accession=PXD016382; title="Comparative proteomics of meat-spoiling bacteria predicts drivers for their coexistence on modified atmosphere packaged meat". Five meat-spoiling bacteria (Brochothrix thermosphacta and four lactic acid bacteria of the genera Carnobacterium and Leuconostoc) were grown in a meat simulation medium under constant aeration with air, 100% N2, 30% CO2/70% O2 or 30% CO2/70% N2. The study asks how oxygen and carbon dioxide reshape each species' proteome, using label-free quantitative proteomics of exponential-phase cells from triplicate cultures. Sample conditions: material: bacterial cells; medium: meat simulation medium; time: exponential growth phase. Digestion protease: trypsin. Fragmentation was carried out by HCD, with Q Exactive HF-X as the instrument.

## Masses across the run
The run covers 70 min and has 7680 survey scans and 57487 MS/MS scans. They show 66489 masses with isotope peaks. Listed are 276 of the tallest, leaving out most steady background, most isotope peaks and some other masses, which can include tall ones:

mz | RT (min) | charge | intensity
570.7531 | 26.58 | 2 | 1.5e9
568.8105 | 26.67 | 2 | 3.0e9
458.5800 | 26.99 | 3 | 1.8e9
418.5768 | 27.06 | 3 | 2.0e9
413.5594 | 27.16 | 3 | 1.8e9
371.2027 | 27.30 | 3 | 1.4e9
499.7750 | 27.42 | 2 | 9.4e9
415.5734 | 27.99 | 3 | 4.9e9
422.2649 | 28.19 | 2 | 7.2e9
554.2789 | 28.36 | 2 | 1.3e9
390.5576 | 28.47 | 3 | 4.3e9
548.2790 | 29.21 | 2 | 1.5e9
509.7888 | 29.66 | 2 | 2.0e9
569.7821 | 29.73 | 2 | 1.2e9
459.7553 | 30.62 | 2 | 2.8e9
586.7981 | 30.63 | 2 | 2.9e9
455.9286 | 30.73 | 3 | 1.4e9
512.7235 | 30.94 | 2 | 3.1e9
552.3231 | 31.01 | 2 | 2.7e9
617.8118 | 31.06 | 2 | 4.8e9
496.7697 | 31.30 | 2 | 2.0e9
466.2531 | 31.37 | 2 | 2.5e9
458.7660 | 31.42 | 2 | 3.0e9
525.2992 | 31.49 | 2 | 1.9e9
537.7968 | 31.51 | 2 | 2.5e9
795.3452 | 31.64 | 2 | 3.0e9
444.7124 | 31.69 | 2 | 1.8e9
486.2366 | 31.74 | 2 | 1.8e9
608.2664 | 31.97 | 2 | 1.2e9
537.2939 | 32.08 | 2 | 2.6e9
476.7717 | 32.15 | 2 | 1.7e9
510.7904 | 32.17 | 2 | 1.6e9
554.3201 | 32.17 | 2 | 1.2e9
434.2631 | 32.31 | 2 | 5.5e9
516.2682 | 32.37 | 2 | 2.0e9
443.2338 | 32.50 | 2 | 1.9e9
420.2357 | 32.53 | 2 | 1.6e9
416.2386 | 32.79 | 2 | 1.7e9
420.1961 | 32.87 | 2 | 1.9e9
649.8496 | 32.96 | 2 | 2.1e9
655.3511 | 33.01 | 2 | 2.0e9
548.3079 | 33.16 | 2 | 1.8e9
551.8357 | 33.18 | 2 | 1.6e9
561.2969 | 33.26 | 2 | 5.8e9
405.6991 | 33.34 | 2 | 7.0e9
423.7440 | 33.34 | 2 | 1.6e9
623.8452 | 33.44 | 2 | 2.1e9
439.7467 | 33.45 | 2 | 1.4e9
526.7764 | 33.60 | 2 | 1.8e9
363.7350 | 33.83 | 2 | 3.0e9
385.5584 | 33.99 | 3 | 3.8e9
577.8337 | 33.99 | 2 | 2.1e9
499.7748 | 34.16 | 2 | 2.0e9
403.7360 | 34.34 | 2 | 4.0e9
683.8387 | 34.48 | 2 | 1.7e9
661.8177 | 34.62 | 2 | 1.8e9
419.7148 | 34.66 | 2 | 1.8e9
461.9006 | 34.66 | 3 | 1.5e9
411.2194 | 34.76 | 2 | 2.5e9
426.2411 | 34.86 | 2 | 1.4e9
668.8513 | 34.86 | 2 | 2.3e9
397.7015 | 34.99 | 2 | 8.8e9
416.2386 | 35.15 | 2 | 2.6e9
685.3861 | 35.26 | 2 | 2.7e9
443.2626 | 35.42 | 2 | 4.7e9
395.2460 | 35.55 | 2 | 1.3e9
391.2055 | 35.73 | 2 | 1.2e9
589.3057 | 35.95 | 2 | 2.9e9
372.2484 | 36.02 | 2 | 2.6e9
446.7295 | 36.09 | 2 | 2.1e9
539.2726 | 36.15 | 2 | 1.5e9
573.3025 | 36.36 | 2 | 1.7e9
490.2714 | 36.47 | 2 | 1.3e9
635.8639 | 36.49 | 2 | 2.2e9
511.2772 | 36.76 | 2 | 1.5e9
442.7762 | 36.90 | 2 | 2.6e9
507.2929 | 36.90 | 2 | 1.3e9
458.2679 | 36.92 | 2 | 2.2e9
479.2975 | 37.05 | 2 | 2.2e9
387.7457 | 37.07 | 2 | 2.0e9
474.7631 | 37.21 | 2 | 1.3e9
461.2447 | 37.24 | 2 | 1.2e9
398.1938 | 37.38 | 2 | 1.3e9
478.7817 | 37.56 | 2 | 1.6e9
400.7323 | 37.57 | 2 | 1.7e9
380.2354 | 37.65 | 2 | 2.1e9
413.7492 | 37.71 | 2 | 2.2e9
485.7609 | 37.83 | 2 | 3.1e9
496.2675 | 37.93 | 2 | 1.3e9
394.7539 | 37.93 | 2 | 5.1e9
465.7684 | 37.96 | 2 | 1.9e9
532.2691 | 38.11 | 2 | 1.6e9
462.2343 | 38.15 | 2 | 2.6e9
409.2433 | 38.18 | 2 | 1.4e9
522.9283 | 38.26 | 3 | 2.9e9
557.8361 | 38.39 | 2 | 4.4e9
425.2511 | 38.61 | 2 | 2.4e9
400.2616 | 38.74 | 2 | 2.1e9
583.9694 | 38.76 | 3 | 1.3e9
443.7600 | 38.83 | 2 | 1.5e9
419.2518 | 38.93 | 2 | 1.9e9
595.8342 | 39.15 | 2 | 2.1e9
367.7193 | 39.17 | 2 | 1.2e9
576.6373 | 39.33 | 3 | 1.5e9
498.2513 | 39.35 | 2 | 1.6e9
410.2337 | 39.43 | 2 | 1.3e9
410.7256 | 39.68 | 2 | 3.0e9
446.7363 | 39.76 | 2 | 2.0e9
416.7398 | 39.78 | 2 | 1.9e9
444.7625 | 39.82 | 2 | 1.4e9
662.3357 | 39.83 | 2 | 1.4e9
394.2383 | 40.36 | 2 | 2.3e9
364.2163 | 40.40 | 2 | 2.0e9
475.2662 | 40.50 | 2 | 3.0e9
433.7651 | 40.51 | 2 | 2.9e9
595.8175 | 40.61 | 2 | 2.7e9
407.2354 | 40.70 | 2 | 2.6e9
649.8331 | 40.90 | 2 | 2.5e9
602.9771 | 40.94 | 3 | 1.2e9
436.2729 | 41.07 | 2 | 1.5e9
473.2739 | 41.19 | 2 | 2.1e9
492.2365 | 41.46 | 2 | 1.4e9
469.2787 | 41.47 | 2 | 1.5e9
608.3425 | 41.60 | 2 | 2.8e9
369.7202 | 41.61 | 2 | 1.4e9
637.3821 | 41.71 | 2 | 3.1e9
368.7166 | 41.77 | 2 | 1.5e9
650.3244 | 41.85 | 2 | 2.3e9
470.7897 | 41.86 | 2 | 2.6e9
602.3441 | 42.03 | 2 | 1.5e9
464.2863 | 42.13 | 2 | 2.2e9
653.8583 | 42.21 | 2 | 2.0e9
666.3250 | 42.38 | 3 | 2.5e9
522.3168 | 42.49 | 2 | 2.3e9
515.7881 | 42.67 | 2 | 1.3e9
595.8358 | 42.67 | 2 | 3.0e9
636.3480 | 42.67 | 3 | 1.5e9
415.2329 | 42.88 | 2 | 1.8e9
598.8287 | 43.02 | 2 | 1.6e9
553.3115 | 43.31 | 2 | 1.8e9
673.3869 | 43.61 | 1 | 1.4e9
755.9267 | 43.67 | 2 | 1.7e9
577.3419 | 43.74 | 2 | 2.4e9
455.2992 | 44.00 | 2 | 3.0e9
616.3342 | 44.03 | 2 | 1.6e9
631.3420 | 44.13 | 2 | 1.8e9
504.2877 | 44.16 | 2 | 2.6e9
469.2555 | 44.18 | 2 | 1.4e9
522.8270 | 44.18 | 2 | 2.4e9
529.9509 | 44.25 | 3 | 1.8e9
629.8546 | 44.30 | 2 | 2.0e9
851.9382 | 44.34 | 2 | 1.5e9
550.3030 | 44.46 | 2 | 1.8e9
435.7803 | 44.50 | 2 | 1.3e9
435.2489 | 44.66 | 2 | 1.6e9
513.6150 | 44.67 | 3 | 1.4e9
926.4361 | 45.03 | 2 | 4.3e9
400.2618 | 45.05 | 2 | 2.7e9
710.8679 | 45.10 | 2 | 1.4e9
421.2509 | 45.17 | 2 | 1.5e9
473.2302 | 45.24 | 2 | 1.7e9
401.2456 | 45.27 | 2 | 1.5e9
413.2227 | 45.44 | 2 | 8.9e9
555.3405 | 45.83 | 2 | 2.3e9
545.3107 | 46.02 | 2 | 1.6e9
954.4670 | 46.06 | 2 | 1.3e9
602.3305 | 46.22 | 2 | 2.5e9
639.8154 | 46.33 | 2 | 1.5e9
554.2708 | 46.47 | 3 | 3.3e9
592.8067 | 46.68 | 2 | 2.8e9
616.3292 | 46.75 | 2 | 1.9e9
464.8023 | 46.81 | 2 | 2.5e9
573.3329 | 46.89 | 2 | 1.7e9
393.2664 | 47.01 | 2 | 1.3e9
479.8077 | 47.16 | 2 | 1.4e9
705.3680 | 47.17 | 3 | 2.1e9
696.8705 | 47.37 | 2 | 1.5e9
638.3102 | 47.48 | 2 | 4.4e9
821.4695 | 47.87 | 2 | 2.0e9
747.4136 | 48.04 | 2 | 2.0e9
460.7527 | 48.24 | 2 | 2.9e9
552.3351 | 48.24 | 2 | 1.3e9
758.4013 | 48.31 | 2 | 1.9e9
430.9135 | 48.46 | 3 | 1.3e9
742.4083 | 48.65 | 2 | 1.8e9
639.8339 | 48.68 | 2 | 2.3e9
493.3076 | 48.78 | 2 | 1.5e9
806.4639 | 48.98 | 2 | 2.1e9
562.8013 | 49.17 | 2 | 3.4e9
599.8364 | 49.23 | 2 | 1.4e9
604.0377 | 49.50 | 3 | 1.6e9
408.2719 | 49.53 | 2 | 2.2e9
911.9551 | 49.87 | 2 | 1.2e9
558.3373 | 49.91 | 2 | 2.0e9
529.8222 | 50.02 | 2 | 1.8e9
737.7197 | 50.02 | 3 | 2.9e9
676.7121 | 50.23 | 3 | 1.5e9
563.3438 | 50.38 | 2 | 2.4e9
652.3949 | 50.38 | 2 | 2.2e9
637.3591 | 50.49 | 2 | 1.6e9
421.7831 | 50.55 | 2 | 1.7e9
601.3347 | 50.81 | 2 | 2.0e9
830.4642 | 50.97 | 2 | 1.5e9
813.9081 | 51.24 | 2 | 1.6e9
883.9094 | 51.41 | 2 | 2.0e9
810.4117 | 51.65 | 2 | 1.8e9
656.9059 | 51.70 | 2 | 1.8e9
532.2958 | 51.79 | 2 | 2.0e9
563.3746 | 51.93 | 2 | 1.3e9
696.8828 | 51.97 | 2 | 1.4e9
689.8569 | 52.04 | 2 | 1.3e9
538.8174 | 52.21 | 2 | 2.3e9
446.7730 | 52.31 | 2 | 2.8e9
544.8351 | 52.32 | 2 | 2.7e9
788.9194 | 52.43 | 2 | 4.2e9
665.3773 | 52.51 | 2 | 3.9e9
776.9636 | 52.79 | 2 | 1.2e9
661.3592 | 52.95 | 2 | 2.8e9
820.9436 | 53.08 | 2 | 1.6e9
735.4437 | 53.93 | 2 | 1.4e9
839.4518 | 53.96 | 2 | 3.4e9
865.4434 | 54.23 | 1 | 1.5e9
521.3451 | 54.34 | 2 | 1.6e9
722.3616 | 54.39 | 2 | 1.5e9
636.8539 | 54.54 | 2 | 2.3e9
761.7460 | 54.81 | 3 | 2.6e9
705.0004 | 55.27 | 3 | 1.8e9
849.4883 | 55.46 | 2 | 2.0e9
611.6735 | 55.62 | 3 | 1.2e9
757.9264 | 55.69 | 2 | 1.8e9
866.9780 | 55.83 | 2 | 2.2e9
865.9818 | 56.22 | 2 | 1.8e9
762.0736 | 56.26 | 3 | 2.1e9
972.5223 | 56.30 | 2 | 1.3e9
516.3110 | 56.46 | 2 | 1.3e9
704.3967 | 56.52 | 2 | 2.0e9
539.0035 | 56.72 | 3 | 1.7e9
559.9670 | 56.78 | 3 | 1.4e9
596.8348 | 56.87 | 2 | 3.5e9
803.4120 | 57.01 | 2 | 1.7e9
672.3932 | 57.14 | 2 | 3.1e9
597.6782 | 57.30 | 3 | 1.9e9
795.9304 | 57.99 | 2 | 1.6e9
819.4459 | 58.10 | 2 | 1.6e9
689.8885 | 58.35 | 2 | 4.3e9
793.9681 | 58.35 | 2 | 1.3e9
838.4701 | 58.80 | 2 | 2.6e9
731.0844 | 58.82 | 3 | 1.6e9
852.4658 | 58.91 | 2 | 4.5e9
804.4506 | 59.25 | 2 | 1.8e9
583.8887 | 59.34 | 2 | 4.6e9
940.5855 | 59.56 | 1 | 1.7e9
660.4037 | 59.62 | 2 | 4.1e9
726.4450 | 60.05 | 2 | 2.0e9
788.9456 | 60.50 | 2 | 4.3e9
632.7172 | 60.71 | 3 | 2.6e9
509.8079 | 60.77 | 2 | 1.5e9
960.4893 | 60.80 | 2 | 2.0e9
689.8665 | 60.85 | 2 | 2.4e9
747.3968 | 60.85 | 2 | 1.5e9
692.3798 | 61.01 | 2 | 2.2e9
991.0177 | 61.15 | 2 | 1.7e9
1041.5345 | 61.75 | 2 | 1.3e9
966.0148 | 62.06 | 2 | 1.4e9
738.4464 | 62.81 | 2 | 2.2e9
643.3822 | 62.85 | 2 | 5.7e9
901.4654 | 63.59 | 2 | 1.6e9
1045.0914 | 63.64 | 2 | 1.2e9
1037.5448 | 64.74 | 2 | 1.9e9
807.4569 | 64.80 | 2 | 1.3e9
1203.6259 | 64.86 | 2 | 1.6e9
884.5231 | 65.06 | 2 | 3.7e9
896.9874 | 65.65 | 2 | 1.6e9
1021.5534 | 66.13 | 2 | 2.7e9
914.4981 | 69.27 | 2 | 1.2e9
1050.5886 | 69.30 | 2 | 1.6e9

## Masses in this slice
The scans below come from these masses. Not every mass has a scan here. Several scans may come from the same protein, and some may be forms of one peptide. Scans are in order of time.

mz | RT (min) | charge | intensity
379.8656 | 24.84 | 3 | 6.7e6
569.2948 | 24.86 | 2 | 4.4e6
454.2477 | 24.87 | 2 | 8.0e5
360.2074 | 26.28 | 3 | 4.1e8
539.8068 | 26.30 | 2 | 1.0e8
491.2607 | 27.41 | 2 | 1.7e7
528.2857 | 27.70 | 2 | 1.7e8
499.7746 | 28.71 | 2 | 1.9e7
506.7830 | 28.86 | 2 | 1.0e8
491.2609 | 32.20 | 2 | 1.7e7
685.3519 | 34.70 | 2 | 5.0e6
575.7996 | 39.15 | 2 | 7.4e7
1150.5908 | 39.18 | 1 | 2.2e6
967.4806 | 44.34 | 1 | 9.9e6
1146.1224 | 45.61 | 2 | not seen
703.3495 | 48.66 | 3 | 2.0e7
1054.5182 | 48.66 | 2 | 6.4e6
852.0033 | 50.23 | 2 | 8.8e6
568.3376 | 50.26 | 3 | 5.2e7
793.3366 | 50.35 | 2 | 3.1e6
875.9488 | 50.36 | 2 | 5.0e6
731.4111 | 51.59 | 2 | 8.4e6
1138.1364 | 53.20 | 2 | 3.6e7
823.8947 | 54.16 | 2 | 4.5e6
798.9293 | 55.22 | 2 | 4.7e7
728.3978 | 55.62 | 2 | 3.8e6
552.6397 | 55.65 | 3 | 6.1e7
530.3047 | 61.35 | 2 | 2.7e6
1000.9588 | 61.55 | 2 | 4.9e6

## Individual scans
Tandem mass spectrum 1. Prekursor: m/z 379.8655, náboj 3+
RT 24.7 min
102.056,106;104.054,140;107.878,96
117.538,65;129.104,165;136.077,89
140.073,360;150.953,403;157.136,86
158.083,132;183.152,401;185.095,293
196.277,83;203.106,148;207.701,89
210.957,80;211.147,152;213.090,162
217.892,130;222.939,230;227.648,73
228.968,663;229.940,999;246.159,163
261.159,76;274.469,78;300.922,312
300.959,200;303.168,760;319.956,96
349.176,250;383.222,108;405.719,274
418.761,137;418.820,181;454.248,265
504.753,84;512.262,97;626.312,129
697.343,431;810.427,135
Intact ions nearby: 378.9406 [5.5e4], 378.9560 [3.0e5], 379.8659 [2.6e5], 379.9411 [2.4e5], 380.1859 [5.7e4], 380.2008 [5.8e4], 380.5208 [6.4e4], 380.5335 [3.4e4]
Top candidate: ETPLANEHAR
P(correct): 99%
Protein: a variant or close relative of Peptide ABC transporter substrate-binding protein (oppA, A0A1D2KMJ9)
Annotation: y2 at 246.159, y3 at 383.222, y4 at 512.262, y6 at 697.343, y6++ at 349.176, y7 at 810.427, y7++ at 405.719, y8++ at 454.248, y8+++ at 303.168, b6 at 626.312, b2-H2O at 213.090, a1 at 102.056, a2 at 203.106

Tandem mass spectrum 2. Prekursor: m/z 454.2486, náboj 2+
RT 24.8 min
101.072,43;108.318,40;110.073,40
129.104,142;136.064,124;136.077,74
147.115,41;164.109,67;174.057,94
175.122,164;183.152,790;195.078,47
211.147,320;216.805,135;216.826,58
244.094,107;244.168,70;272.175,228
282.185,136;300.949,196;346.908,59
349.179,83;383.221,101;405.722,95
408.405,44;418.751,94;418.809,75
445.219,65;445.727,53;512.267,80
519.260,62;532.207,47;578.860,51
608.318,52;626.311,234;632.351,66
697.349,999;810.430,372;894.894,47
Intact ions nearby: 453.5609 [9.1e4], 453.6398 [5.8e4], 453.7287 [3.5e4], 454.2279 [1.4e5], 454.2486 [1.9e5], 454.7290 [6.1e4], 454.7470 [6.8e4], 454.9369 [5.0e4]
Relative to scan 1, the neutral mass is about 230.09 Da lighter. The two peak together, so the shorter may have broken off the longer in the ion source. Recurring here: that scan's y3, y4, y6, y6++, y7 and y7++.
Top candidate: PLANEHAR
P(correct): 99%
Protein: a variant or close relative of Peptide ABC transporter substrate-binding protein (oppA, A0A1D2KMJ9)
Annotation: y1 at 175.122, y3 at 383.221, y4 at 512.267, y5 at 626.311, y6 at 697.349, y6++ at 349.179, y7 at 810.430, y7++ at 405.722, b2 at 211.147, b3 at 282.185, a2 at 183.152, imm. H at 110.073

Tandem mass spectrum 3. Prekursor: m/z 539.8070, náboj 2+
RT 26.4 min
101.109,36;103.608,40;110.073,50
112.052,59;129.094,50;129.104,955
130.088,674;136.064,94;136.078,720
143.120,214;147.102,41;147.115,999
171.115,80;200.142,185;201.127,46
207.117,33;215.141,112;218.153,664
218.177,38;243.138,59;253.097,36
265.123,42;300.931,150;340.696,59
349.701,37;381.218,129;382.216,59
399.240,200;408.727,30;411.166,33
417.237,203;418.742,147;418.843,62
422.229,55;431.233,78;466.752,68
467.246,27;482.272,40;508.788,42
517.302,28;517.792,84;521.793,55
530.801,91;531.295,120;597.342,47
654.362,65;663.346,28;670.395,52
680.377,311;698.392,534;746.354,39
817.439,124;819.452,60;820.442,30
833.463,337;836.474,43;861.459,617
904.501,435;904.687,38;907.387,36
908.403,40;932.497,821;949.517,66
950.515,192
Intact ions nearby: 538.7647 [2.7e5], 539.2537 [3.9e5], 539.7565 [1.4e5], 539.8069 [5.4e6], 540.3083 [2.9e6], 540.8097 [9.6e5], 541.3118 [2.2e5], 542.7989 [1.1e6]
Top candidate: LERPTTYAK
P(correct): 99%
Protein: Peptide ABC transporter substrate-binding protein (oppA, A0A1D2KMJ9)
Annotation: y1 at 147.115, y2 at 218.153, y3 at 381.218, y4 at 482.272, y7 at 836.474, y7++ at 418.742, b2 at 243.138, b3 at 399.240, b5 at 597.342, b6 at 698.392, b6++ at 349.701, b7 at 861.459, b7++ at 431.233, b8 at 932.497, b8++ at 466.752, y1-H2O at 129.104, y1-NH3 at 130.088, y2-H2O at 200.142, y2-NH3 at 201.127, y6-NH3 at 663.346, y7-NH3 at 819.452, b3-NH3 at 382.216, b6-H2O at 680.377, b6-H2O++ at 340.696, b7-H2O++ at 422.229, a2 at 215.141, a6 at 670.395, a7 at 833.463, a8 at 904.501, precursor-H2O++ at 530.801, precursor-NH3++ at 531.295, int. TY at 265.123, imm. K at 101.109, imm. Y at 136.078

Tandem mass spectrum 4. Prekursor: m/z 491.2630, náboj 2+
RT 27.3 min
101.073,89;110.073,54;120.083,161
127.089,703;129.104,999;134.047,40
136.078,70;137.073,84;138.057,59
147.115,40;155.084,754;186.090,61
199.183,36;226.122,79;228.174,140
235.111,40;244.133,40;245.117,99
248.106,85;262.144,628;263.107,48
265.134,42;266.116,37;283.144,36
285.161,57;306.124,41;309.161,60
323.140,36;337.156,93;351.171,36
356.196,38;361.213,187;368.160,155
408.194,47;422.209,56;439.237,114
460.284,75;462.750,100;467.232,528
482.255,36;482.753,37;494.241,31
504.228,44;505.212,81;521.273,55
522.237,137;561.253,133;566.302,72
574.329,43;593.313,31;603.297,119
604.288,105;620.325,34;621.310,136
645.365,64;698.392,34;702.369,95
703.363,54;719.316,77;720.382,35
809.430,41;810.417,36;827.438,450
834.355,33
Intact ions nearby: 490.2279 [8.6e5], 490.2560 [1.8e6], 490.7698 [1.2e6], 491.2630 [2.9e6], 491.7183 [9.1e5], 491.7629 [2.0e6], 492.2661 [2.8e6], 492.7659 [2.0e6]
Top candidate: GPQ[Ammonia-loss]AANVVKD
P(correct): 75%
Not ruled out: anything else [25%]
Protein: Cold-shock protein (cspC, A0A1D2KNC0), if the peptide is right
Annotation: y1 at 134.047, y2 at 262.144, y3 at 361.213, y4 at 460.284, y5 at 574.329, y6 at 645.365, y8 at 827.438, y9++ at 462.750, b2 at 155.084, b3 at 266.116, b4 at 337.156, b5 at 408.194, b6 at 522.237, b7 at 621.310, b8 at 720.382, y2-H2O at 244.133, y2-NH3 at 245.117, y7-H2O at 698.392, y8-H2O at 809.430, y8-NH3 at 810.417, b2-H2O at 137.073, b3-H2O at 248.106, b6-H2O at 504.228, b6-NH3 at 505.212, b7-H2O at 603.297, b7-NH3 at 604.288, b8-H2O at 702.369, a2 at 127.089, a4 at 309.161, a6 at 494.241, a7 at 593.313, precursor-H2O++ at 482.255, precursor-NH3++ at 482.753, int. AN at 186.090, int. VK at 228.174, int. ANV at 285.161, int. PQ[Ammonia-loss]AA at 351.171, int. AANV at 356.196, int. Q[Ammonia-loss]AAN at 368.160

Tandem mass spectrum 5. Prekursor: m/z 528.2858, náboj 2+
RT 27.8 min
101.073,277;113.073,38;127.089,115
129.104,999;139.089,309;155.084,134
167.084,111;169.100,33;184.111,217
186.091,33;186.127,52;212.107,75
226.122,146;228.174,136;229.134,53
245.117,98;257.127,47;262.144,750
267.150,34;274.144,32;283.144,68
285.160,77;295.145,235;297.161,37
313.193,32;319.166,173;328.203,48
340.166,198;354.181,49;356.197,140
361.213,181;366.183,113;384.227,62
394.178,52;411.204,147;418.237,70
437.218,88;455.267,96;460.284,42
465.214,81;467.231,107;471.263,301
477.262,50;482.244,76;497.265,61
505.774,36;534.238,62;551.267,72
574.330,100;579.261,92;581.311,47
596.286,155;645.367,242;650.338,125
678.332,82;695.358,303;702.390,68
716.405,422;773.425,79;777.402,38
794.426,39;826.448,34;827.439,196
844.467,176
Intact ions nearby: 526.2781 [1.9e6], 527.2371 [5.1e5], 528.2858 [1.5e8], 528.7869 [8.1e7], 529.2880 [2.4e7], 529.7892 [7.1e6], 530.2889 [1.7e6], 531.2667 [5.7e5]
Top candidate: [Carbamidomethyl]-GPQAANVVKD
P(correct): 80%
Not ruled out: anything else [20%]
Protein: Cold-shock protein (cspC, A0A1D2KNC0), if the peptide is right
Annotation: y2 at 262.144, y3 at 361.213, y4 at 460.284, y5 at 574.330, y6 at 645.367, y7 at 716.405, y8 at 844.467, y9++ at 471.263, b2 at 212.107, b3 at 340.166, b4 at 411.204, b5 at 482.244, b6 at 596.286, b7 at 695.358, b8 at 794.426, y2-NH3 at 245.117, y8-H2O at 826.448, y8-NH3 at 827.439, b4-NH3 at 394.178, b5-NH3 at 465.214, b6-NH3 at 579.261, b7-NH3 at 678.332, b8-NH3 at 777.402, a2 at 184.111, int. AN at 186.091, int. PQ at 226.122, int. VK at 228.174, int. AAN at 257.127, int. ANV at 285.160, int. PQA at 297.161, int. NVV at 313.193, int. AANV at 356.197, int. ANVV at 384.227, int. PQAANV at 581.311, imm. Q at 101.073

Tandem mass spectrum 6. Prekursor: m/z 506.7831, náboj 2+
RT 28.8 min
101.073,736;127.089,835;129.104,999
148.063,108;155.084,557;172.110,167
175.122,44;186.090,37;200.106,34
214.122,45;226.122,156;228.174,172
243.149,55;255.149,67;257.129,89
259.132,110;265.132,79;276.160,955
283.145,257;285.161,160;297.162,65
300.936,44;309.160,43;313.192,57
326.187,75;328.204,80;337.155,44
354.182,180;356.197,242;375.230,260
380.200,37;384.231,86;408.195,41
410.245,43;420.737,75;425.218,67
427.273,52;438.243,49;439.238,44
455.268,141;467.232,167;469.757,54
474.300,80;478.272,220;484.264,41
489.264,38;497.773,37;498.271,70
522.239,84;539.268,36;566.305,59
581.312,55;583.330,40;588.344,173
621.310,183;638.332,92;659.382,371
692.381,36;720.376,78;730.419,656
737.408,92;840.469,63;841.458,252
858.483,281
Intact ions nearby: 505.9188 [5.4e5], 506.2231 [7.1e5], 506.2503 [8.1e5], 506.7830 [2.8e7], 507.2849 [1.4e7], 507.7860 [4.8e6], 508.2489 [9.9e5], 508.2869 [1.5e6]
Top candidate: unknown

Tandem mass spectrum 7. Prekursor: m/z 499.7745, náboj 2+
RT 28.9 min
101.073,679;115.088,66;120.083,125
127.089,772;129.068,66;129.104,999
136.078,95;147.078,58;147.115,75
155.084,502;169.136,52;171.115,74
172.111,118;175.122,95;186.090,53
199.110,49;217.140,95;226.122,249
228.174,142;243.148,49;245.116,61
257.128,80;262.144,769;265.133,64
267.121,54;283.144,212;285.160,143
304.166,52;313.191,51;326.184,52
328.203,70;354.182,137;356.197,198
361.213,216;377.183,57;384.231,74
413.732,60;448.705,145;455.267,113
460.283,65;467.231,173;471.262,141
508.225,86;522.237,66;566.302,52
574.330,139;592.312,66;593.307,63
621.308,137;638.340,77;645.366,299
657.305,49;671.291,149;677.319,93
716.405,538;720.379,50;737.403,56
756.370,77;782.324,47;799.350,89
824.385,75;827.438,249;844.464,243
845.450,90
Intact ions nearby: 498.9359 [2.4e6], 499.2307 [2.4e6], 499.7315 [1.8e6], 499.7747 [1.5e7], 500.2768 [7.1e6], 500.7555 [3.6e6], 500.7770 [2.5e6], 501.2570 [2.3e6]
Top candidate: GPQAANVVKD
P(correct): 99%
Protein: Cold-shock protein (cspC, A0A1D2KNC0)
Annotation: y2 at 262.144, y3 at 361.213, y4 at 460.283, y5 at 574.330, y6 at 645.366, y7 at 716.405, y8 at 844.464, y9++ at 471.262, b2 at 155.084, b3 at 283.144, b4 at 354.182, b7 at 638.340, b8 at 737.403, y2-NH3 at 245.116, y8-NH3 at 827.438, y8-H2O++ at 413.732, b3-H2O at 265.133, b6-NH3 at 522.237, b7-NH3 at 621.308, b8-NH3 at 720.379, a2 at 127.089, a4 at 326.184, int. AN at 186.090, int. PQ at 226.122, int. VK at 228.174, int. AAN at 257.128, int. ANV at 285.160, int. NVV at 313.191, int. AANV at 356.197, int. ANVV at 384.231, imm. Q at 101.073

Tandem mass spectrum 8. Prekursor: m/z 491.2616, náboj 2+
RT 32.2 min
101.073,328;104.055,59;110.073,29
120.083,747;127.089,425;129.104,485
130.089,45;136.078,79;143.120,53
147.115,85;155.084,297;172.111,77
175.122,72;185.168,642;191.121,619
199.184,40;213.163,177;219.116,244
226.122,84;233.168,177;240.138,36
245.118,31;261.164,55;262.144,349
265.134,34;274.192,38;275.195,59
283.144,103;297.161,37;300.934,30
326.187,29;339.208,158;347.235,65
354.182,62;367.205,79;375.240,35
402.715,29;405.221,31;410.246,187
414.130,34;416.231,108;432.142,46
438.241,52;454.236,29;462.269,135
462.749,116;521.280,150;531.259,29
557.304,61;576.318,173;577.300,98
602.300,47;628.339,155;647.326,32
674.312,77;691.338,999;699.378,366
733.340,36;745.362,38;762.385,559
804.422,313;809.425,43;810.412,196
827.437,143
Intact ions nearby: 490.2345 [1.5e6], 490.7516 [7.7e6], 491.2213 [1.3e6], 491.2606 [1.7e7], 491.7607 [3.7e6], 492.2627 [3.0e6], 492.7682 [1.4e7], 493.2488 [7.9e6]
Against scan 7, this peptide measures about 17.03 Da lighter. Recurring here: scan 7's b2, b3, b4 and y2. Moved by the same mass, divided by the ion's charge: scan 7's y5 to 557.304, y6 to 628.339, y7 to 699.378, y8 to 827.437, y9++ to 462.749.
Top candidate: GPQAAN[Ammonia-loss]VVKD
P(correct): 70%
Not ruled out: anything else [30%]
Protein: Cold-shock protein (cspC, A0A1D2KNC0), if the peptide is right
Annotation: y2 at 262.144, y5 at 557.304, y6 at 628.339, y7 at 699.378, y8 at 827.437, y9++ at 462.749, b2 at 155.084, b3 at 283.144, b4 at 354.182, y2-NH3 at 245.118, y8-H2O at 809.425, y8-NH3 at 810.412, y8-H2O++ at 405.221, y9-NH3++ at 454.236, b3-H2O at 265.134, b9-NH3++ at 416.231, a2 at 127.089, a4 at 326.187, int. PQA at 297.161, int. AN[Ammonia-loss]VV at 367.205, imm. Q at 101.073

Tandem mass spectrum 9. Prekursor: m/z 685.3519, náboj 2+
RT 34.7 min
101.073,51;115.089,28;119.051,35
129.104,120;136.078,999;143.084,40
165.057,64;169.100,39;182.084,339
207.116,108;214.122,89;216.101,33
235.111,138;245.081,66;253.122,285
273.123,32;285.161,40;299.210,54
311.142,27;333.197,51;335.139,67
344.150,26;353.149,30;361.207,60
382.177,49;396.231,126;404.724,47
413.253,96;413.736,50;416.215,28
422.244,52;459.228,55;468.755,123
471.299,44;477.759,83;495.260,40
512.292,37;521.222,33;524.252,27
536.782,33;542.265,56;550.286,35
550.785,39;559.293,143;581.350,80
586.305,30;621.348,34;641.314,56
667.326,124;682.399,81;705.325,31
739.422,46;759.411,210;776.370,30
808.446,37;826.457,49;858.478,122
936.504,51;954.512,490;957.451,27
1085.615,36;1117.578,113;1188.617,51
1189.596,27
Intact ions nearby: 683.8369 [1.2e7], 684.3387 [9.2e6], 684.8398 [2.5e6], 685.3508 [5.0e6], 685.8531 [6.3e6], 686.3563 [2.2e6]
Top candidate: KAVNPATGSQYAY
P(correct): 99%
Protein: Peptide ABC transporter substrate-binding protein (oppA, A0A1D2KMJ9)
Annotation: y1 at 182.084, y2 at 253.122, y9 at 957.451, b3 at 299.210, b4 at 413.253, b6 at 581.350, b7 at 682.399, b8 at 739.422, b9 at 826.457, b9++ at 413.736, b10 at 954.512, b10++ at 477.759, b11 at 1117.578, b11++ at 559.293, b12 at 1188.617, y2-H2O at 235.111, b4-NH3 at 396.231, b8-H2O++ at 361.207, b9-H2O at 808.446, b9-H2O++ at 404.724, b10-H2O at 936.504, b10-H2O++ at 468.755, b11-H2O++ at 550.286, b11-NH3++ at 550.785, b12-NH3++ at 586.305, int. PA at 169.100, int. VN at 214.122, int. SQ at 216.101, int. GSQ at 273.123, int. AVN at 285.161, int. PATGSQ at 542.265, imm. Q at 101.073, imm. Y at 136.078

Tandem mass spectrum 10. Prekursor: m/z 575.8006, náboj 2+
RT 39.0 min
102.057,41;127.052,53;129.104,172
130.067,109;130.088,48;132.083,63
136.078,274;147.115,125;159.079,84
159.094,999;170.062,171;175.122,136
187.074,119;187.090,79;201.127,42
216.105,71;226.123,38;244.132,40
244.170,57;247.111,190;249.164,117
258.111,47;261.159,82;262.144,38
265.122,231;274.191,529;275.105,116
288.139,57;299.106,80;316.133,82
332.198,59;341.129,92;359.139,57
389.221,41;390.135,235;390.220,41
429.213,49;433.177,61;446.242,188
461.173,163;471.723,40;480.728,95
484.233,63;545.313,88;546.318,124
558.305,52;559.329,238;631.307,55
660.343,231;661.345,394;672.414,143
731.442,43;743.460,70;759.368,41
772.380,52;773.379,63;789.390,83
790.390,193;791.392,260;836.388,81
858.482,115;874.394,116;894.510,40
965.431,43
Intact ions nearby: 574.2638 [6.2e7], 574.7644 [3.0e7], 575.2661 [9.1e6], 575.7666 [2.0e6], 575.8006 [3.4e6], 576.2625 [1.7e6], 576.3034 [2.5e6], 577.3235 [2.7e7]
Top candidate: EYDALINANK
P(correct): 99%
Protein: a variant or close relative of Peptide ABC transporter substrate-binding protein (oppA, A0A1D2KMJ9)
Annotation: y1 at 147.115, y2 at 261.159, y3 at 332.198, y4 at 446.242, y5 at 559.329, y6 at 672.414, y8 at 858.482, y1-H2O at 129.104, y1-NH3 at 130.088, y2-NH3 at 244.132, y4-NH3 at 429.213, b2-H2O at 275.105, b3-H2O at 390.135, b4-H2O at 461.173, a1 at 102.057, a2 at 265.122, imm. Y at 136.078

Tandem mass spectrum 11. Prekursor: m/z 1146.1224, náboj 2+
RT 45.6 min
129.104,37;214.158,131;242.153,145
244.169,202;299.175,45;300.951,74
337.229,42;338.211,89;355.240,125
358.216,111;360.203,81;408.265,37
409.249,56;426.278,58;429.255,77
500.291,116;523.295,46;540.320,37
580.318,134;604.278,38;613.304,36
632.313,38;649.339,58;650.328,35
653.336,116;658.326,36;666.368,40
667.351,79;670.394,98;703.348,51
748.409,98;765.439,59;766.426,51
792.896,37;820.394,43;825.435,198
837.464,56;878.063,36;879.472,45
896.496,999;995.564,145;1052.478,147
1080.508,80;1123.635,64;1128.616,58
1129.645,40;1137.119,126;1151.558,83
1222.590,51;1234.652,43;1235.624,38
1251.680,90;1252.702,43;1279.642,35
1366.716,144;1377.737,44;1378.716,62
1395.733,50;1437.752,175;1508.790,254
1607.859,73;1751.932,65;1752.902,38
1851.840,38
Top candidate: QILANGSVAADQQVPEGLAANPK
P(correct): 99%
Protein: a variant or close relative of Peptide ABC transporter substrate-binding protein (oppA, A0A1D2KMJ9)
Annotation: y2 at 244.169, y3 at 358.216, y4 at 429.255, y5 at 500.291, y7 at 670.394, y9 at 896.496, y10 at 995.564, y11 at 1123.635, y12 at 1251.680, y13 at 1366.716, y14 at 1437.752, y15 at 1508.790, y16 at 1607.859, y18 at 1751.932, b2 at 242.153, b3 at 355.240, b4 at 426.278, b5 at 540.320, b14 at 1395.733, y1-H2O at 129.104, y9-NH3 at 879.472, y12-NH3 at 1234.652, b3-H2O at 337.229, b3-NH3 at 338.211, b4-H2O at 408.265, b4-NH3 at 409.249, b5-NH3 at 523.295, b6-NH3 at 580.318, b7-H2O at 666.368, b7-NH3 at 667.351, b8-H2O at 765.439, b8-NH3 at 766.426, b9-NH3 at 837.464, b13-NH3 at 1279.642, b14-H2O at 1377.737, b14-NH3 at 1378.716, a2 at 214.158, precursor-H2O++ at 1137.119, int. LAN at 299.175

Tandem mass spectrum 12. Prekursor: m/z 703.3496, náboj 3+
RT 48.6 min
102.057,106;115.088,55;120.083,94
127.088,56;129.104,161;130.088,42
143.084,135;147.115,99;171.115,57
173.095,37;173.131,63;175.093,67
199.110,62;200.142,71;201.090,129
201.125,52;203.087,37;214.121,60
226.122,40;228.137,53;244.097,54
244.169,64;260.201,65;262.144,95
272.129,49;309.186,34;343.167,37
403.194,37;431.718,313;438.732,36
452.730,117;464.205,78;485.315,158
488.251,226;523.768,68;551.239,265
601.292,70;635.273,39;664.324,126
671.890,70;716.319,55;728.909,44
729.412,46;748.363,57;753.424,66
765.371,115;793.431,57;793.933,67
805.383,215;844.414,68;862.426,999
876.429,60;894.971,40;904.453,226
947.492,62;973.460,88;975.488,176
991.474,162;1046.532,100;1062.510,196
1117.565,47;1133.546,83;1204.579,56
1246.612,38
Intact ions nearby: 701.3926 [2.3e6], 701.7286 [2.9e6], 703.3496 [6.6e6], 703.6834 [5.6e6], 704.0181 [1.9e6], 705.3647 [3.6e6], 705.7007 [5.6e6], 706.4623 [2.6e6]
Top candidate: DDKFELGVAAAEPTISSDDK
P(correct): 99%
Protein: Peptide ABC transporter substrate-binding protein (oppA, A0A1D2KMJ9)
Annotation: y1 at 147.115, y2 at 262.144, y4 at 464.205, y5 at 551.239, y6 at 664.324, y7 at 765.371, y8 at 862.426, y8++ at 431.718, y9 at 991.474, y10 at 1062.510, y11 at 1133.546, y12 at 1204.579, b5 at 635.273, b6 at 748.363, b7 at 805.383, b7++ at 403.194, b8 at 904.453, b8++ at 452.730, b9 at 975.488, b9++ at 488.251, b10 at 1046.532, b10++ at 523.768, b11 at 1117.565, b12 at 1246.612, y1-H2O at 129.104, y1-NH3 at 130.088, y8-H2O at 844.414, y9-H2O at 973.460, a9 at 947.492, int. AA-CO at 115.088, int. AA at 143.084, int. LG at 171.115, int. AE-CO at 173.095, int. IS-CO at 173.131, int. PT at 199.110, int. AE at 201.090, int. IS at 201.125, int. AAA at 214.121, int. GVA at 228.137, int. AAE at 272.129, int. AAAE at 343.167, int. PTISSD at 601.292, imm. E at 102.057, imm. F at 120.083

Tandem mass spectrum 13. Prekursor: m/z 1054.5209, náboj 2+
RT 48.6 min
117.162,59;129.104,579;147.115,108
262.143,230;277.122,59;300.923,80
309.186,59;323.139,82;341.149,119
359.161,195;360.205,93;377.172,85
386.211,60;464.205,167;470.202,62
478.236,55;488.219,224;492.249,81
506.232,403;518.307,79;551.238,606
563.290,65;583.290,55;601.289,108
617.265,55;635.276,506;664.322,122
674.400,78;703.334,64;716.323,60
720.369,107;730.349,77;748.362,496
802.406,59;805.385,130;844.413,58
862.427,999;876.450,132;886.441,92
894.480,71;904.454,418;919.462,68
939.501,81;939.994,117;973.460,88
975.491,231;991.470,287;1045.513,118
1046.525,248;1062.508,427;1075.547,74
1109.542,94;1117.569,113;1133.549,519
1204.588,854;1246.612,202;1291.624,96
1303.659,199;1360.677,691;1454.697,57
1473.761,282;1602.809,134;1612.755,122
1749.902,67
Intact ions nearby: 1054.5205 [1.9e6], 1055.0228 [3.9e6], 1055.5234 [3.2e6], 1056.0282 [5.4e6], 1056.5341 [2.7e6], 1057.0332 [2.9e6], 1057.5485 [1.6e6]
The same neutral mass as scan 12, in a different charge state and at about the same time. The peaks in common include scan 12's y4, y5, y6, y8, y9, y10, y11 and y12.
Top candidate: DDKFELGVAAAEPTISSDDK
P(correct): 99%
Protein: Peptide ABC transporter substrate-binding protein (oppA, A0A1D2KMJ9)
Annotation: y1 at 147.115, y2 at 262.143, y3 at 377.172, y4 at 464.205, y5 at 551.238, y6 at 664.322, y8 at 862.427, y9 at 991.470, y10 at 1062.508, y11 at 1133.549, y12 at 1204.588, y13 at 1303.659, y14 at 1360.677, y15 at 1473.761, y16 at 1602.809, b3 at 359.161, b4 at 506.232, b5 at 635.276, b6 at 748.362, b7 at 805.385, b8 at 904.454, b9 at 975.491, b10 at 1046.525, b11 at 1117.569, b12 at 1246.612, y1-H2O at 129.104, y8-H2O at 844.413, y9-H2O at 973.460, b3-H2O at 341.149, b4-H2O at 488.219, b5-H2O at 617.265, b6-H2O at 730.349, b8-H2O at 886.441, a4 at 478.236, a6 at 720.369, precursor-H2O++ at 1045.513, int. FE at 277.122, int. KFEL at 518.307, int. PTISSD at 601.289

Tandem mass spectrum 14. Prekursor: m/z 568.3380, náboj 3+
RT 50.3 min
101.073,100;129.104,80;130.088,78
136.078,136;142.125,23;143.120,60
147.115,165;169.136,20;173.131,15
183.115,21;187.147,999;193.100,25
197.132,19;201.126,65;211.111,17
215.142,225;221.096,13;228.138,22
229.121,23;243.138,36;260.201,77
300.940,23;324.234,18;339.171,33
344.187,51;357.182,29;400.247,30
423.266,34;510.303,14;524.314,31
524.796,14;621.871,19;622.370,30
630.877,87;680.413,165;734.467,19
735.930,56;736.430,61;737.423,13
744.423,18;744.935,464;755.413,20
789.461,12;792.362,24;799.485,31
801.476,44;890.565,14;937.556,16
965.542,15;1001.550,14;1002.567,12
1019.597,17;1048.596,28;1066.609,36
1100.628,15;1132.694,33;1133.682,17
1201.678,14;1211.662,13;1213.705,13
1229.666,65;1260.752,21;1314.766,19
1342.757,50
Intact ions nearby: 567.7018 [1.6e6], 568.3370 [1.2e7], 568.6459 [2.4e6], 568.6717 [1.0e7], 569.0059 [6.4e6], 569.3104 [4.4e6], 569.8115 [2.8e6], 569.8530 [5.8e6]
Top candidate: TLEVQLERPITYIK
P(correct): 99%
Protein: a variant or close relative of Peptide ABC transporter substrate-binding protein (oppA, A0A1D2KMJ9)
Annotation: y1 at 147.115, y2 at 260.201, y3 at 423.266, y4 at 524.314, y7 at 890.565, y8 at 1019.597, y8++ at 510.303, y9 at 1132.694, y10 at 1260.752, y10++ at 630.877, y11++ at 680.413, y12++ at 744.935, y13++ at 801.476, b2 at 215.142, b3 at 344.187, b9 at 1066.609, y1-H2O at 129.104, y1-NH3 at 130.088, y8-NH3 at 1002.567, y10-H2O++ at 621.871, y10-NH3++ at 622.370, y12-H2O++ at 735.930, y12-NH3++ at 736.430, b2-H2O at 197.132, b9-H2O at 1048.596, b9-H2O++ at 524.796, a2 at 187.147, int. EV-CO at 201.126, int. EV-H2O at 211.111, int. VQ at 228.138, int. EV at 229.121, int. LE at 243.138, int. EVQ-H2O at 339.171, int. EVQ at 357.182, imm. Q at 101.073, imm. Y at 136.078

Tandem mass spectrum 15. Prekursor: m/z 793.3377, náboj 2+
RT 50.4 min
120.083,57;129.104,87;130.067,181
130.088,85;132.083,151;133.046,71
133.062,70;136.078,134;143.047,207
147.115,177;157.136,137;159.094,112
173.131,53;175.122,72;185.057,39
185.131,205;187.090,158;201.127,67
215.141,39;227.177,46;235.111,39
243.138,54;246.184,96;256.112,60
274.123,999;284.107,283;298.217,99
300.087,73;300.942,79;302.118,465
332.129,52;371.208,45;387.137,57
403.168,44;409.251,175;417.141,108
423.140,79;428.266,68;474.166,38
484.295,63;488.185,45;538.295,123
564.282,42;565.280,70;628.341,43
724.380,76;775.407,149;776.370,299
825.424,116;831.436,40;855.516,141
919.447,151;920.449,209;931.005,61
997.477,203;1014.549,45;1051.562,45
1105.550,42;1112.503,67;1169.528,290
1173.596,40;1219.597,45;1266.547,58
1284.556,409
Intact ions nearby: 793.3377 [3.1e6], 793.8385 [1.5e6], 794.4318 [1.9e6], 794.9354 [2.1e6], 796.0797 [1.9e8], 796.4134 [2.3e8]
Top candidate: DWDGN[Deamidated]GDTWEYVK
P(correct): 99%
Protein: a variant or close relative of Peptide ABC transporter substrate-binding protein (oppA, A0A1D2KMJ9)
Annotation: y1 at 147.115, y2 at 246.184, y3 at 409.251, y4 at 538.295, y5 at 724.380, y6 at 825.424, y8 at 997.477, y9 at 1112.503, y10 at 1169.528, y11 at 1284.556, b2 at 302.118, b4 at 474.166, y1-H2O at 129.104, y1-NH3 at 130.088, y11-H2O at 1266.547, b2-H2O at 284.107, a2 at 274.123, int. DTW at 403.168, imm. Y at 136.078, imm. W at 159.094

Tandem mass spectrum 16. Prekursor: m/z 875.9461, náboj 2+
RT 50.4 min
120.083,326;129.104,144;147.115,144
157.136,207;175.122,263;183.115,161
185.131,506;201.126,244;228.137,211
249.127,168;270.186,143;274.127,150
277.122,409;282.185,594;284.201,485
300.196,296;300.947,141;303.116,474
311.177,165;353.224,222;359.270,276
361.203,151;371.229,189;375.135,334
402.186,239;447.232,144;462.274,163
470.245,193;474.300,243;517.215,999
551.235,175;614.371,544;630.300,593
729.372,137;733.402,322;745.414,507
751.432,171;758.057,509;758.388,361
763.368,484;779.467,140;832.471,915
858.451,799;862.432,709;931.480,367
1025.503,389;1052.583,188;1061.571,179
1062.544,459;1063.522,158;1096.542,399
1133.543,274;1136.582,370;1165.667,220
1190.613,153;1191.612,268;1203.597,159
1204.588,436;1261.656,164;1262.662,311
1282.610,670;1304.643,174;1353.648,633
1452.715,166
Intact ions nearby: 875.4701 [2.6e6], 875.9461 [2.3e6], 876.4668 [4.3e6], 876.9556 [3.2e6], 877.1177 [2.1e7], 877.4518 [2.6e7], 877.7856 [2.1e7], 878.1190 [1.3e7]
Top candidate: FELGVAAAEPTISSDDK as its M+1 isotope
P(correct): 90%
Protein: Peptide ABC transporter substrate-binding protein (oppA, A0A1D2KMJ9)
Annotation: y1 at 147.115, y5 at 551.235, y8 at 862.432, y11 at 1133.543, y12 at 1204.588, b2 at 277.122, b4 at 447.232, y1-H2O at 129.104, a2 at 249.127, imm. F at 120.083

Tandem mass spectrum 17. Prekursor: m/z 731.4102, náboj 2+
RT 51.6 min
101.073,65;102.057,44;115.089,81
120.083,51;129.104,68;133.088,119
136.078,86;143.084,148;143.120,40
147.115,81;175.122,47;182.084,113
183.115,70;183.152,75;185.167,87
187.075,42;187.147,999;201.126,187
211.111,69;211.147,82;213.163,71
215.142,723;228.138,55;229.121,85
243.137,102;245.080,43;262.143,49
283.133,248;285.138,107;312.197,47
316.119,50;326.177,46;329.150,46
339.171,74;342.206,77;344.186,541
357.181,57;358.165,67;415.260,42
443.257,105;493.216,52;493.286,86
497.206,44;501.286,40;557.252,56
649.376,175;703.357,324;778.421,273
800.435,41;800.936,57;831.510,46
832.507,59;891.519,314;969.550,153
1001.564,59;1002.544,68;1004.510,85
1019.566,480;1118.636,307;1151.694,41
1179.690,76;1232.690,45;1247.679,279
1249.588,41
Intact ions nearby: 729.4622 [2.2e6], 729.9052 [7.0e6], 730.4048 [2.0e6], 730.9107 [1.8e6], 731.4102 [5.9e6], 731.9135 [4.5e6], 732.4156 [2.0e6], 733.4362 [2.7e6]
Relative to scan 14, the neutral mass is about 241.19 Da lighter. Shared peaks include that scan's b2 and b3. Shifted by that mass: scan 14's y3 to 182.084 (y1 here), y4 to 283.133 (y2 here), y7 to 649.376 (y5 here), y8 to 778.421 (y6 here), y10 to 1019.566 (y8 here).
Top candidate: TLEVQLERPITY
P(correct): 99%
Protein: a variant or close relative of Peptide ABC transporter substrate-binding protein (oppA, A0A1D2KMJ9)
Annotation: y1 at 182.084, y2 at 283.133, y5 at 649.376, y6 at 778.421, y8 at 1019.566, y9 at 1118.636, y10 at 1247.679, b2 at 215.142, b3 at 344.186, b4 at 443.257, b8 at 969.550, b10 at 1179.690, y8-H2O at 1001.564, y8-NH3 at 1002.544, y8-H2O++ at 501.286, b3-H2O at 326.177, a2 at 187.147, a4 at 415.260, a10 at 1151.694, int. PI-CO at 183.152, int. EV-CO at 201.126, int. EV-H2O at 211.111, int. PI at 211.147, int. VQ at 228.138, int. EV at 229.121, int. LE at 243.137, int. PIT at 312.197, int. EVQ-H2O at 339.171, int. LEV at 342.206, int. EVQ at 357.181, imm. Q at 101.073, imm. E at 102.057, imm. Y at 136.078

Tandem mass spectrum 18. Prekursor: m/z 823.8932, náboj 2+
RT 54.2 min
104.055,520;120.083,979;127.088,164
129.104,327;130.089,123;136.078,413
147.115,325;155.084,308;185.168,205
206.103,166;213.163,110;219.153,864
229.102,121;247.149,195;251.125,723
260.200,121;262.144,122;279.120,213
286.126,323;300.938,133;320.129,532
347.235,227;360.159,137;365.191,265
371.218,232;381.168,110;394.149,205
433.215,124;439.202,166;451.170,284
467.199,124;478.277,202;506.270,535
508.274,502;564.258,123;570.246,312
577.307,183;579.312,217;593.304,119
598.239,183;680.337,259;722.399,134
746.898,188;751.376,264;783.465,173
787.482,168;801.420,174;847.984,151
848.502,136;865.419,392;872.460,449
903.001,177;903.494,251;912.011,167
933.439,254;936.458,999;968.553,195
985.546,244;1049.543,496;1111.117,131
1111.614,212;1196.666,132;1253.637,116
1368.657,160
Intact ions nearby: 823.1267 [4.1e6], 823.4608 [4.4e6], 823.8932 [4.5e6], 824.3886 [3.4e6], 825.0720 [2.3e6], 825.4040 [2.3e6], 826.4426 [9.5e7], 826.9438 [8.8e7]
Top candidate: MFDGFIANASDIM[Oxidation]AK
P(correct): 99%
Protein: Peptide ABC transporter substrate-binding protein (oppA, A0A1D2KMJ9)
Annotation: y1 at 147.115, y3 at 365.191, y4 at 478.277, y5 at 593.304, y6 at 680.337, y7 at 751.376, y8 at 865.419, y8++ at 433.215, y9 at 936.458, y10 at 1049.543, y12 at 1253.637, y13 at 1368.657, b2 at 279.120, b3 at 394.149, b4 at 451.170, b5 at 598.239, y1-H2O at 129.104, y1-NH3 at 130.089, y8-CH4SO at 801.420, y9-CH4SO at 872.460, y10-CH4SO at 985.546, a2 at 251.125, a5 at 570.246, int. FDG at 320.129, int. FDGF at 467.199, imm. M at 104.055, imm. F at 120.083

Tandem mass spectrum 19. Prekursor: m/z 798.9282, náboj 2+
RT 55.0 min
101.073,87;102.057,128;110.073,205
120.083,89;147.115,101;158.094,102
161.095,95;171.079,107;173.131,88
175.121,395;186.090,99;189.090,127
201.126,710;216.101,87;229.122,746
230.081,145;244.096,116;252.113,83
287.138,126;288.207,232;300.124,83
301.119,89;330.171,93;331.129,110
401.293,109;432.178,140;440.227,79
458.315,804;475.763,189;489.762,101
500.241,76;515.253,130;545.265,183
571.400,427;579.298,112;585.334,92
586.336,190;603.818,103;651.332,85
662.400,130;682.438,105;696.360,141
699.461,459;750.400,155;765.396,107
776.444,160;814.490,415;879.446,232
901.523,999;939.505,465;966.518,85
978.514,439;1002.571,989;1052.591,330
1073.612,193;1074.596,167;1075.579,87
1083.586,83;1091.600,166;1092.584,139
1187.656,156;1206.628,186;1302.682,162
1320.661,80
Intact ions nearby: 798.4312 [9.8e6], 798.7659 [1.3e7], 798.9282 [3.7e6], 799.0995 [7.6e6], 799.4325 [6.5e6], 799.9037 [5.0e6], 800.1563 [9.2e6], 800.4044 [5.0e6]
Top candidate: TSENLIYNGPFTLK
P(correct): 99%
Protein: a variant or close relative of Peptide ABC transporter substrate-binding protein (oppA, A0A1D2KMJ9)
Annotation: y1 at 147.115, y6 at 662.400, y7 at 776.444, y8 at 939.505, y9 at 1052.591, b2 at 189.090, b4 at 432.178, b5 at 545.265, b2-H2O at 171.079, b3-H2O at 300.124, a2 at 161.095, imm. E at 102.057, imm. F at 120.083
Apparently also in the isolation window: VETNAIHNVLDNATSDQLGLIR/3 at m/z 798.43, with y1 at 175.121, b2 at 229.122, y2 at 288.207, b3 at 330.171, y3 at 401.293, y4 at 458.315, b5 at 515.253, y5 at 571.400, y6 at 699.461, b7 at 765.396, y7 at 814.490, b8 at 879.446, y8 at 901.523, b9 at 978.514, y9 at 1002.571, y10 at 1073.612, b10 at 1091.600, y11 at 1187.656, b11 at 1206.628, y12 at 1302.682

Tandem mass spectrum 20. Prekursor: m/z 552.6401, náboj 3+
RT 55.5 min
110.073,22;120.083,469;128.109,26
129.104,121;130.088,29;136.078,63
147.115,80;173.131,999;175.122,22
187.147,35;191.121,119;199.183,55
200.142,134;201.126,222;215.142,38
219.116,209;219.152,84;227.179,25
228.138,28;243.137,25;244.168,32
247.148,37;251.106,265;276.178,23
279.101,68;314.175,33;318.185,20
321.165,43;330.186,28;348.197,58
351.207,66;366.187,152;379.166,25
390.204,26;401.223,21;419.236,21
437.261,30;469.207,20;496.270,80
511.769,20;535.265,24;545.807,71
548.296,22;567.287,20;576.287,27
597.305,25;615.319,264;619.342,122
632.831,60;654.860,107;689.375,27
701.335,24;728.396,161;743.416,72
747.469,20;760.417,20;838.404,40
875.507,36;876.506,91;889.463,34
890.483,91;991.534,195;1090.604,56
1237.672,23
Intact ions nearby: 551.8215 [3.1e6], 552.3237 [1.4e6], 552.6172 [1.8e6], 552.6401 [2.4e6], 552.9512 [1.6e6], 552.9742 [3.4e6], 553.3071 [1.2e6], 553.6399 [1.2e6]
Top candidate: SLFAFVTFKPQNEK
P(correct): 99%
Protein: Peptide ABC transporter substrate-binding protein (oppA, A0A1D2KMJ9)
Annotation: y1 at 147.115, y3 at 390.204, y5 at 615.319, y6 at 743.416, y7 at 890.483, y8 at 991.534, y8++ at 496.270, y9 at 1090.604, y9++ at 545.807, y10 at 1237.672, y10++ at 619.342, y11++ at 654.860, y12++ at 728.396, b2 at 201.126, b3 at 348.197, b4 at 419.236, y1-H2O at 129.104, y1-NH3 at 130.088, y5-H2O at 597.305, b3-H2O at 330.186, b4-H2O at 401.223, b5-H2O at 548.296, a2 at 173.131, int. FA-CO at 191.121, int. FA at 219.116, int. FV-CO at 219.152, int. FV at 247.148, int. AFV at 318.185, int. FAF at 366.187, int. PQNE at 469.207, imm. F at 120.083

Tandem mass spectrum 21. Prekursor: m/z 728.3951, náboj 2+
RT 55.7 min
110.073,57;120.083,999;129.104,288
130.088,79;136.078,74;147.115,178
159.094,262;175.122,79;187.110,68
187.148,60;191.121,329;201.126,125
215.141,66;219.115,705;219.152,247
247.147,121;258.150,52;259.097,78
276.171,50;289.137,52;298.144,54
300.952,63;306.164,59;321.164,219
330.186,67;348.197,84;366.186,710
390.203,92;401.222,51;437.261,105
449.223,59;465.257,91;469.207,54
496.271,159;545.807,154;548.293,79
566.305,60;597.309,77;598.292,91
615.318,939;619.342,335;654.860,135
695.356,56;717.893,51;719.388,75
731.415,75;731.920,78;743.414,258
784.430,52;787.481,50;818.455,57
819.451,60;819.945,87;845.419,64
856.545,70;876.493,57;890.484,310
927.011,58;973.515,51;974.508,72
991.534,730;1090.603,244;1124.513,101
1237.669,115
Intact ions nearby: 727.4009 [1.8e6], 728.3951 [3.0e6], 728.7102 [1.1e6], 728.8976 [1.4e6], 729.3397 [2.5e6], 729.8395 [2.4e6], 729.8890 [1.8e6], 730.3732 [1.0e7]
Compared with scan 20, the neutral mass is about 200.12 Da lighter. The peaks in common include that scan's y7, y8, y8++, y9, y9++, y10, y10++ and y11++. Shifted by that mass: scan 20's b4 to 219.115 (b2 here).
Top candidate: FAFVTFKPQNEK
P(correct): 99%
Protein: Peptide ABC transporter substrate-binding protein (oppA, A0A1D2KMJ9)
Annotation: y1 at 147.115, y3 at 390.203, y5 at 615.318, y6 at 743.414, y7 at 890.484, y8 at 991.534, y8++ at 496.271, y9 at 1090.603, y9++ at 545.807, y10 at 1237.669, y10++ at 619.342, y11++ at 654.860, b2 at 219.115, b3 at 366.186, b4 at 465.257, b5 at 566.305, y1-H2O at 129.104, y1-NH3 at 130.088, y2-H2O at 258.150, y5-H2O at 597.309, y5-NH3 at 598.292, y8-H2O at 973.515, y8-NH3 at 974.508, b5-H2O at 548.293, a2 at 191.121, a4 at 437.261, precursor-H2O++ at 719.388, int. VT at 201.126, int. FV-CO at 219.152, int. FV at 247.147, int. FVT-H2O at 330.186, int. FVT at 348.197, int. PQNE at 469.207, imm. F at 120.083

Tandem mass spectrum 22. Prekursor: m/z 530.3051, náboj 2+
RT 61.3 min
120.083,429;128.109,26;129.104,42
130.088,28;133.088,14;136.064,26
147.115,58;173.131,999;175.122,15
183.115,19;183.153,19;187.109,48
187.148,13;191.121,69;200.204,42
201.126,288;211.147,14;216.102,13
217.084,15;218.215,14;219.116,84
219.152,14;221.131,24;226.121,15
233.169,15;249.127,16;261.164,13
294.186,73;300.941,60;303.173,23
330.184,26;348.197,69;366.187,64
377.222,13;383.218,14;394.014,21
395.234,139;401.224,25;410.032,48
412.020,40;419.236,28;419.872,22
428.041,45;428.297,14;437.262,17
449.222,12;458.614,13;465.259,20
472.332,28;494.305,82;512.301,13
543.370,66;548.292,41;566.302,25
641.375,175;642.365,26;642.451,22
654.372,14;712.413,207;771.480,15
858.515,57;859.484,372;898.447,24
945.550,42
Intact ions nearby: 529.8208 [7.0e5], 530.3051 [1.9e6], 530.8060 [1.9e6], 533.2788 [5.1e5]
Compared with scan 20, the neutral mass is about 596.30 Da lighter. Recurring here: scan 20's b2, b3, b4 and y1. Shifted by that mass: that scan's y7 to 294.186 (y2 here), y8 to 395.234 (y3 here), y9 to 494.305 (y4 here), y10 to 641.375 (y5 here).
Top candidate: SLFAFVTFK
P(correct): 99%
Protein: Peptide ABC transporter substrate-binding protein (oppA, A0A1D2KMJ9)
Annotation: y1 at 147.115, y2 at 294.186, y3 at 395.234, y4 at 494.305, y5 at 641.375, y6 at 712.413, y7 at 859.484, b2 at 201.126, b3 at 348.197, b4 at 419.236, b5 at 566.302, y1-H2O at 129.104, y1-NH3 at 130.088, y3-H2O at 377.222, b2-H2O at 183.115, b3-H2O at 330.184, b4-H2O at 401.224, b5-H2O at 548.292, a2 at 173.131, int. FA-CO at 191.121, int. FA at 219.116, int. TF-CO at 221.131, int. LF-CO at 233.169, int. TF at 249.127, int. LF at 261.164, int. FAF at 366.187, int. FAFV at 465.259, imm. F at 120.083

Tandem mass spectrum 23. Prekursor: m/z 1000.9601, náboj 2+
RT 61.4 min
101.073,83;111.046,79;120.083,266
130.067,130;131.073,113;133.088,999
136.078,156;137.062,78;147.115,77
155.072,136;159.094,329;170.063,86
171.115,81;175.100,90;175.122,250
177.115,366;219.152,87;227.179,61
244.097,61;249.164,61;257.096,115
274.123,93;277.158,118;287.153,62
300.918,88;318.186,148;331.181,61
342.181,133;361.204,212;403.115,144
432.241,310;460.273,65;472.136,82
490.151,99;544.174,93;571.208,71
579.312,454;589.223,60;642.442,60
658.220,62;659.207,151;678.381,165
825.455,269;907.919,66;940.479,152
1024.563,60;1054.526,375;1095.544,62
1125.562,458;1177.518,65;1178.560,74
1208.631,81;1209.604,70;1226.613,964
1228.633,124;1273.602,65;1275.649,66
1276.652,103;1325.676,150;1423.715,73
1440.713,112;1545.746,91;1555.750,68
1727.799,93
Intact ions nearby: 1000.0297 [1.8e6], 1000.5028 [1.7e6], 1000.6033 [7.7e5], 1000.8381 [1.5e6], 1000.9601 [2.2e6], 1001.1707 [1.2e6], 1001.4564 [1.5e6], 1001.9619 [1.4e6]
Top candidate: WSN[Deamidated]GDDVTANDFVFAWR
P(correct): 98%
Protein: a variant or close relative of Peptide ABC transporter substrate-binding protein (oppA, A0A1D2KMJ9)
Annotation: y1 at 175.122, y2 at 361.204, y3 at 432.241, y4 at 579.312, y5 at 678.381, y6 at 825.455, y7 at 940.479, y8 at 1054.526, y9 at 1125.562, y10 at 1226.613, y11 at 1325.676, y12 at 1440.713, y13 at 1555.750, y15 at 1727.799, y16++ at 907.919, b2 at 274.123, b5-NH3 at 544.174, b6-H2O at 658.220, b6-NH3 at 659.207, int. VFA at 318.186, int. N[Deamidated]GDD at 403.115, imm. F at 120.083, imm. W at 159.094

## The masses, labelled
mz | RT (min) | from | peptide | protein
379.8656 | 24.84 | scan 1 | ETPLANEHAR | a variant or close relative of oppA
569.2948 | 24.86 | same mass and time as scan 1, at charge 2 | ETPLANEHAR | a variant or close relative of oppA
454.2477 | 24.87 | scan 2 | PLANEHAR | a variant or close relative of oppA
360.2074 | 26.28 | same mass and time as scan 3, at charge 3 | LERPTTYAK | oppA
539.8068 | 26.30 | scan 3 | LERPTTYAK | oppA
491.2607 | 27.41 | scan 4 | GPQ[Ammonia-loss]AANVVKD (uncertain) | cspC, if the peptide is right
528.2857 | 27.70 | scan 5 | [Carbamidomethyl]-GPQAANVVKD (uncertain) | cspC, if the peptide is right
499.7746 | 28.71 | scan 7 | GPQAANVVKD | cspC
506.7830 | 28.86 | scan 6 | unlabelled | -
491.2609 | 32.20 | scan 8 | GPQAAN[Ammonia-loss]VVKD (uncertain) | cspC, if the peptide is right
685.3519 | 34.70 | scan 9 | KAVNPATGSQYAY | oppA
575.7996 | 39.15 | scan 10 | EYDALINANK | a variant or close relative of oppA
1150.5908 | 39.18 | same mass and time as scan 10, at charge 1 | EYDALINANK | a variant or close relative of oppA
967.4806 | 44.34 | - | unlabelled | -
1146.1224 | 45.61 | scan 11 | QILANGSVAADQQVPEGLAANPK | a variant or close relative of oppA
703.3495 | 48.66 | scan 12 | DDKFELGVAAAEPTISSDDK | oppA
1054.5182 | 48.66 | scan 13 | DDKFELGVAAAEPTISSDDK | oppA
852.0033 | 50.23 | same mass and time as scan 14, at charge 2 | TLEVQLERPITYIK | a variant or close relative of oppA
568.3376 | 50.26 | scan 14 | TLEVQLERPITYIK | a variant or close relative of oppA
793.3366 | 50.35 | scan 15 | DWDGN[Deamidated]GDTWEYVK | a variant or close relative of oppA
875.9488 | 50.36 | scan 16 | FELGVAAAEPTISSDDK as its M+1 isotope | oppA
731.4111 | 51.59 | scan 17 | TLEVQLERPITY | a variant or close relative of oppA
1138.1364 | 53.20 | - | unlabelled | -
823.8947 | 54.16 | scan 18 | MFDGFIANASDIM[Oxidation]AK | oppA
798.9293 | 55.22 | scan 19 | TSENLIYNGPFTLK | a variant or close relative of oppA
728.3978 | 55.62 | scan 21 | FAFVTFKPQNEK | oppA
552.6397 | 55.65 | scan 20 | SLFAFVTFKPQNEK | oppA
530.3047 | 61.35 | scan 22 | SLFAFVTFK | oppA
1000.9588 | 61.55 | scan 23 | WSN[Deamidated]GDDVTANDFVFAWR | a variant or close relative of oppA

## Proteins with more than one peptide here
- Scans 1, 2, 3, 9, 10, 11, 12, 13, 14, 15, 16, 17, 18, 19, 20, 21, 22 and 23: 17 peptides of Peptide ABC transporter substrate-binding protein (oppA, A0A1D2KMJ9) or of its close relatives.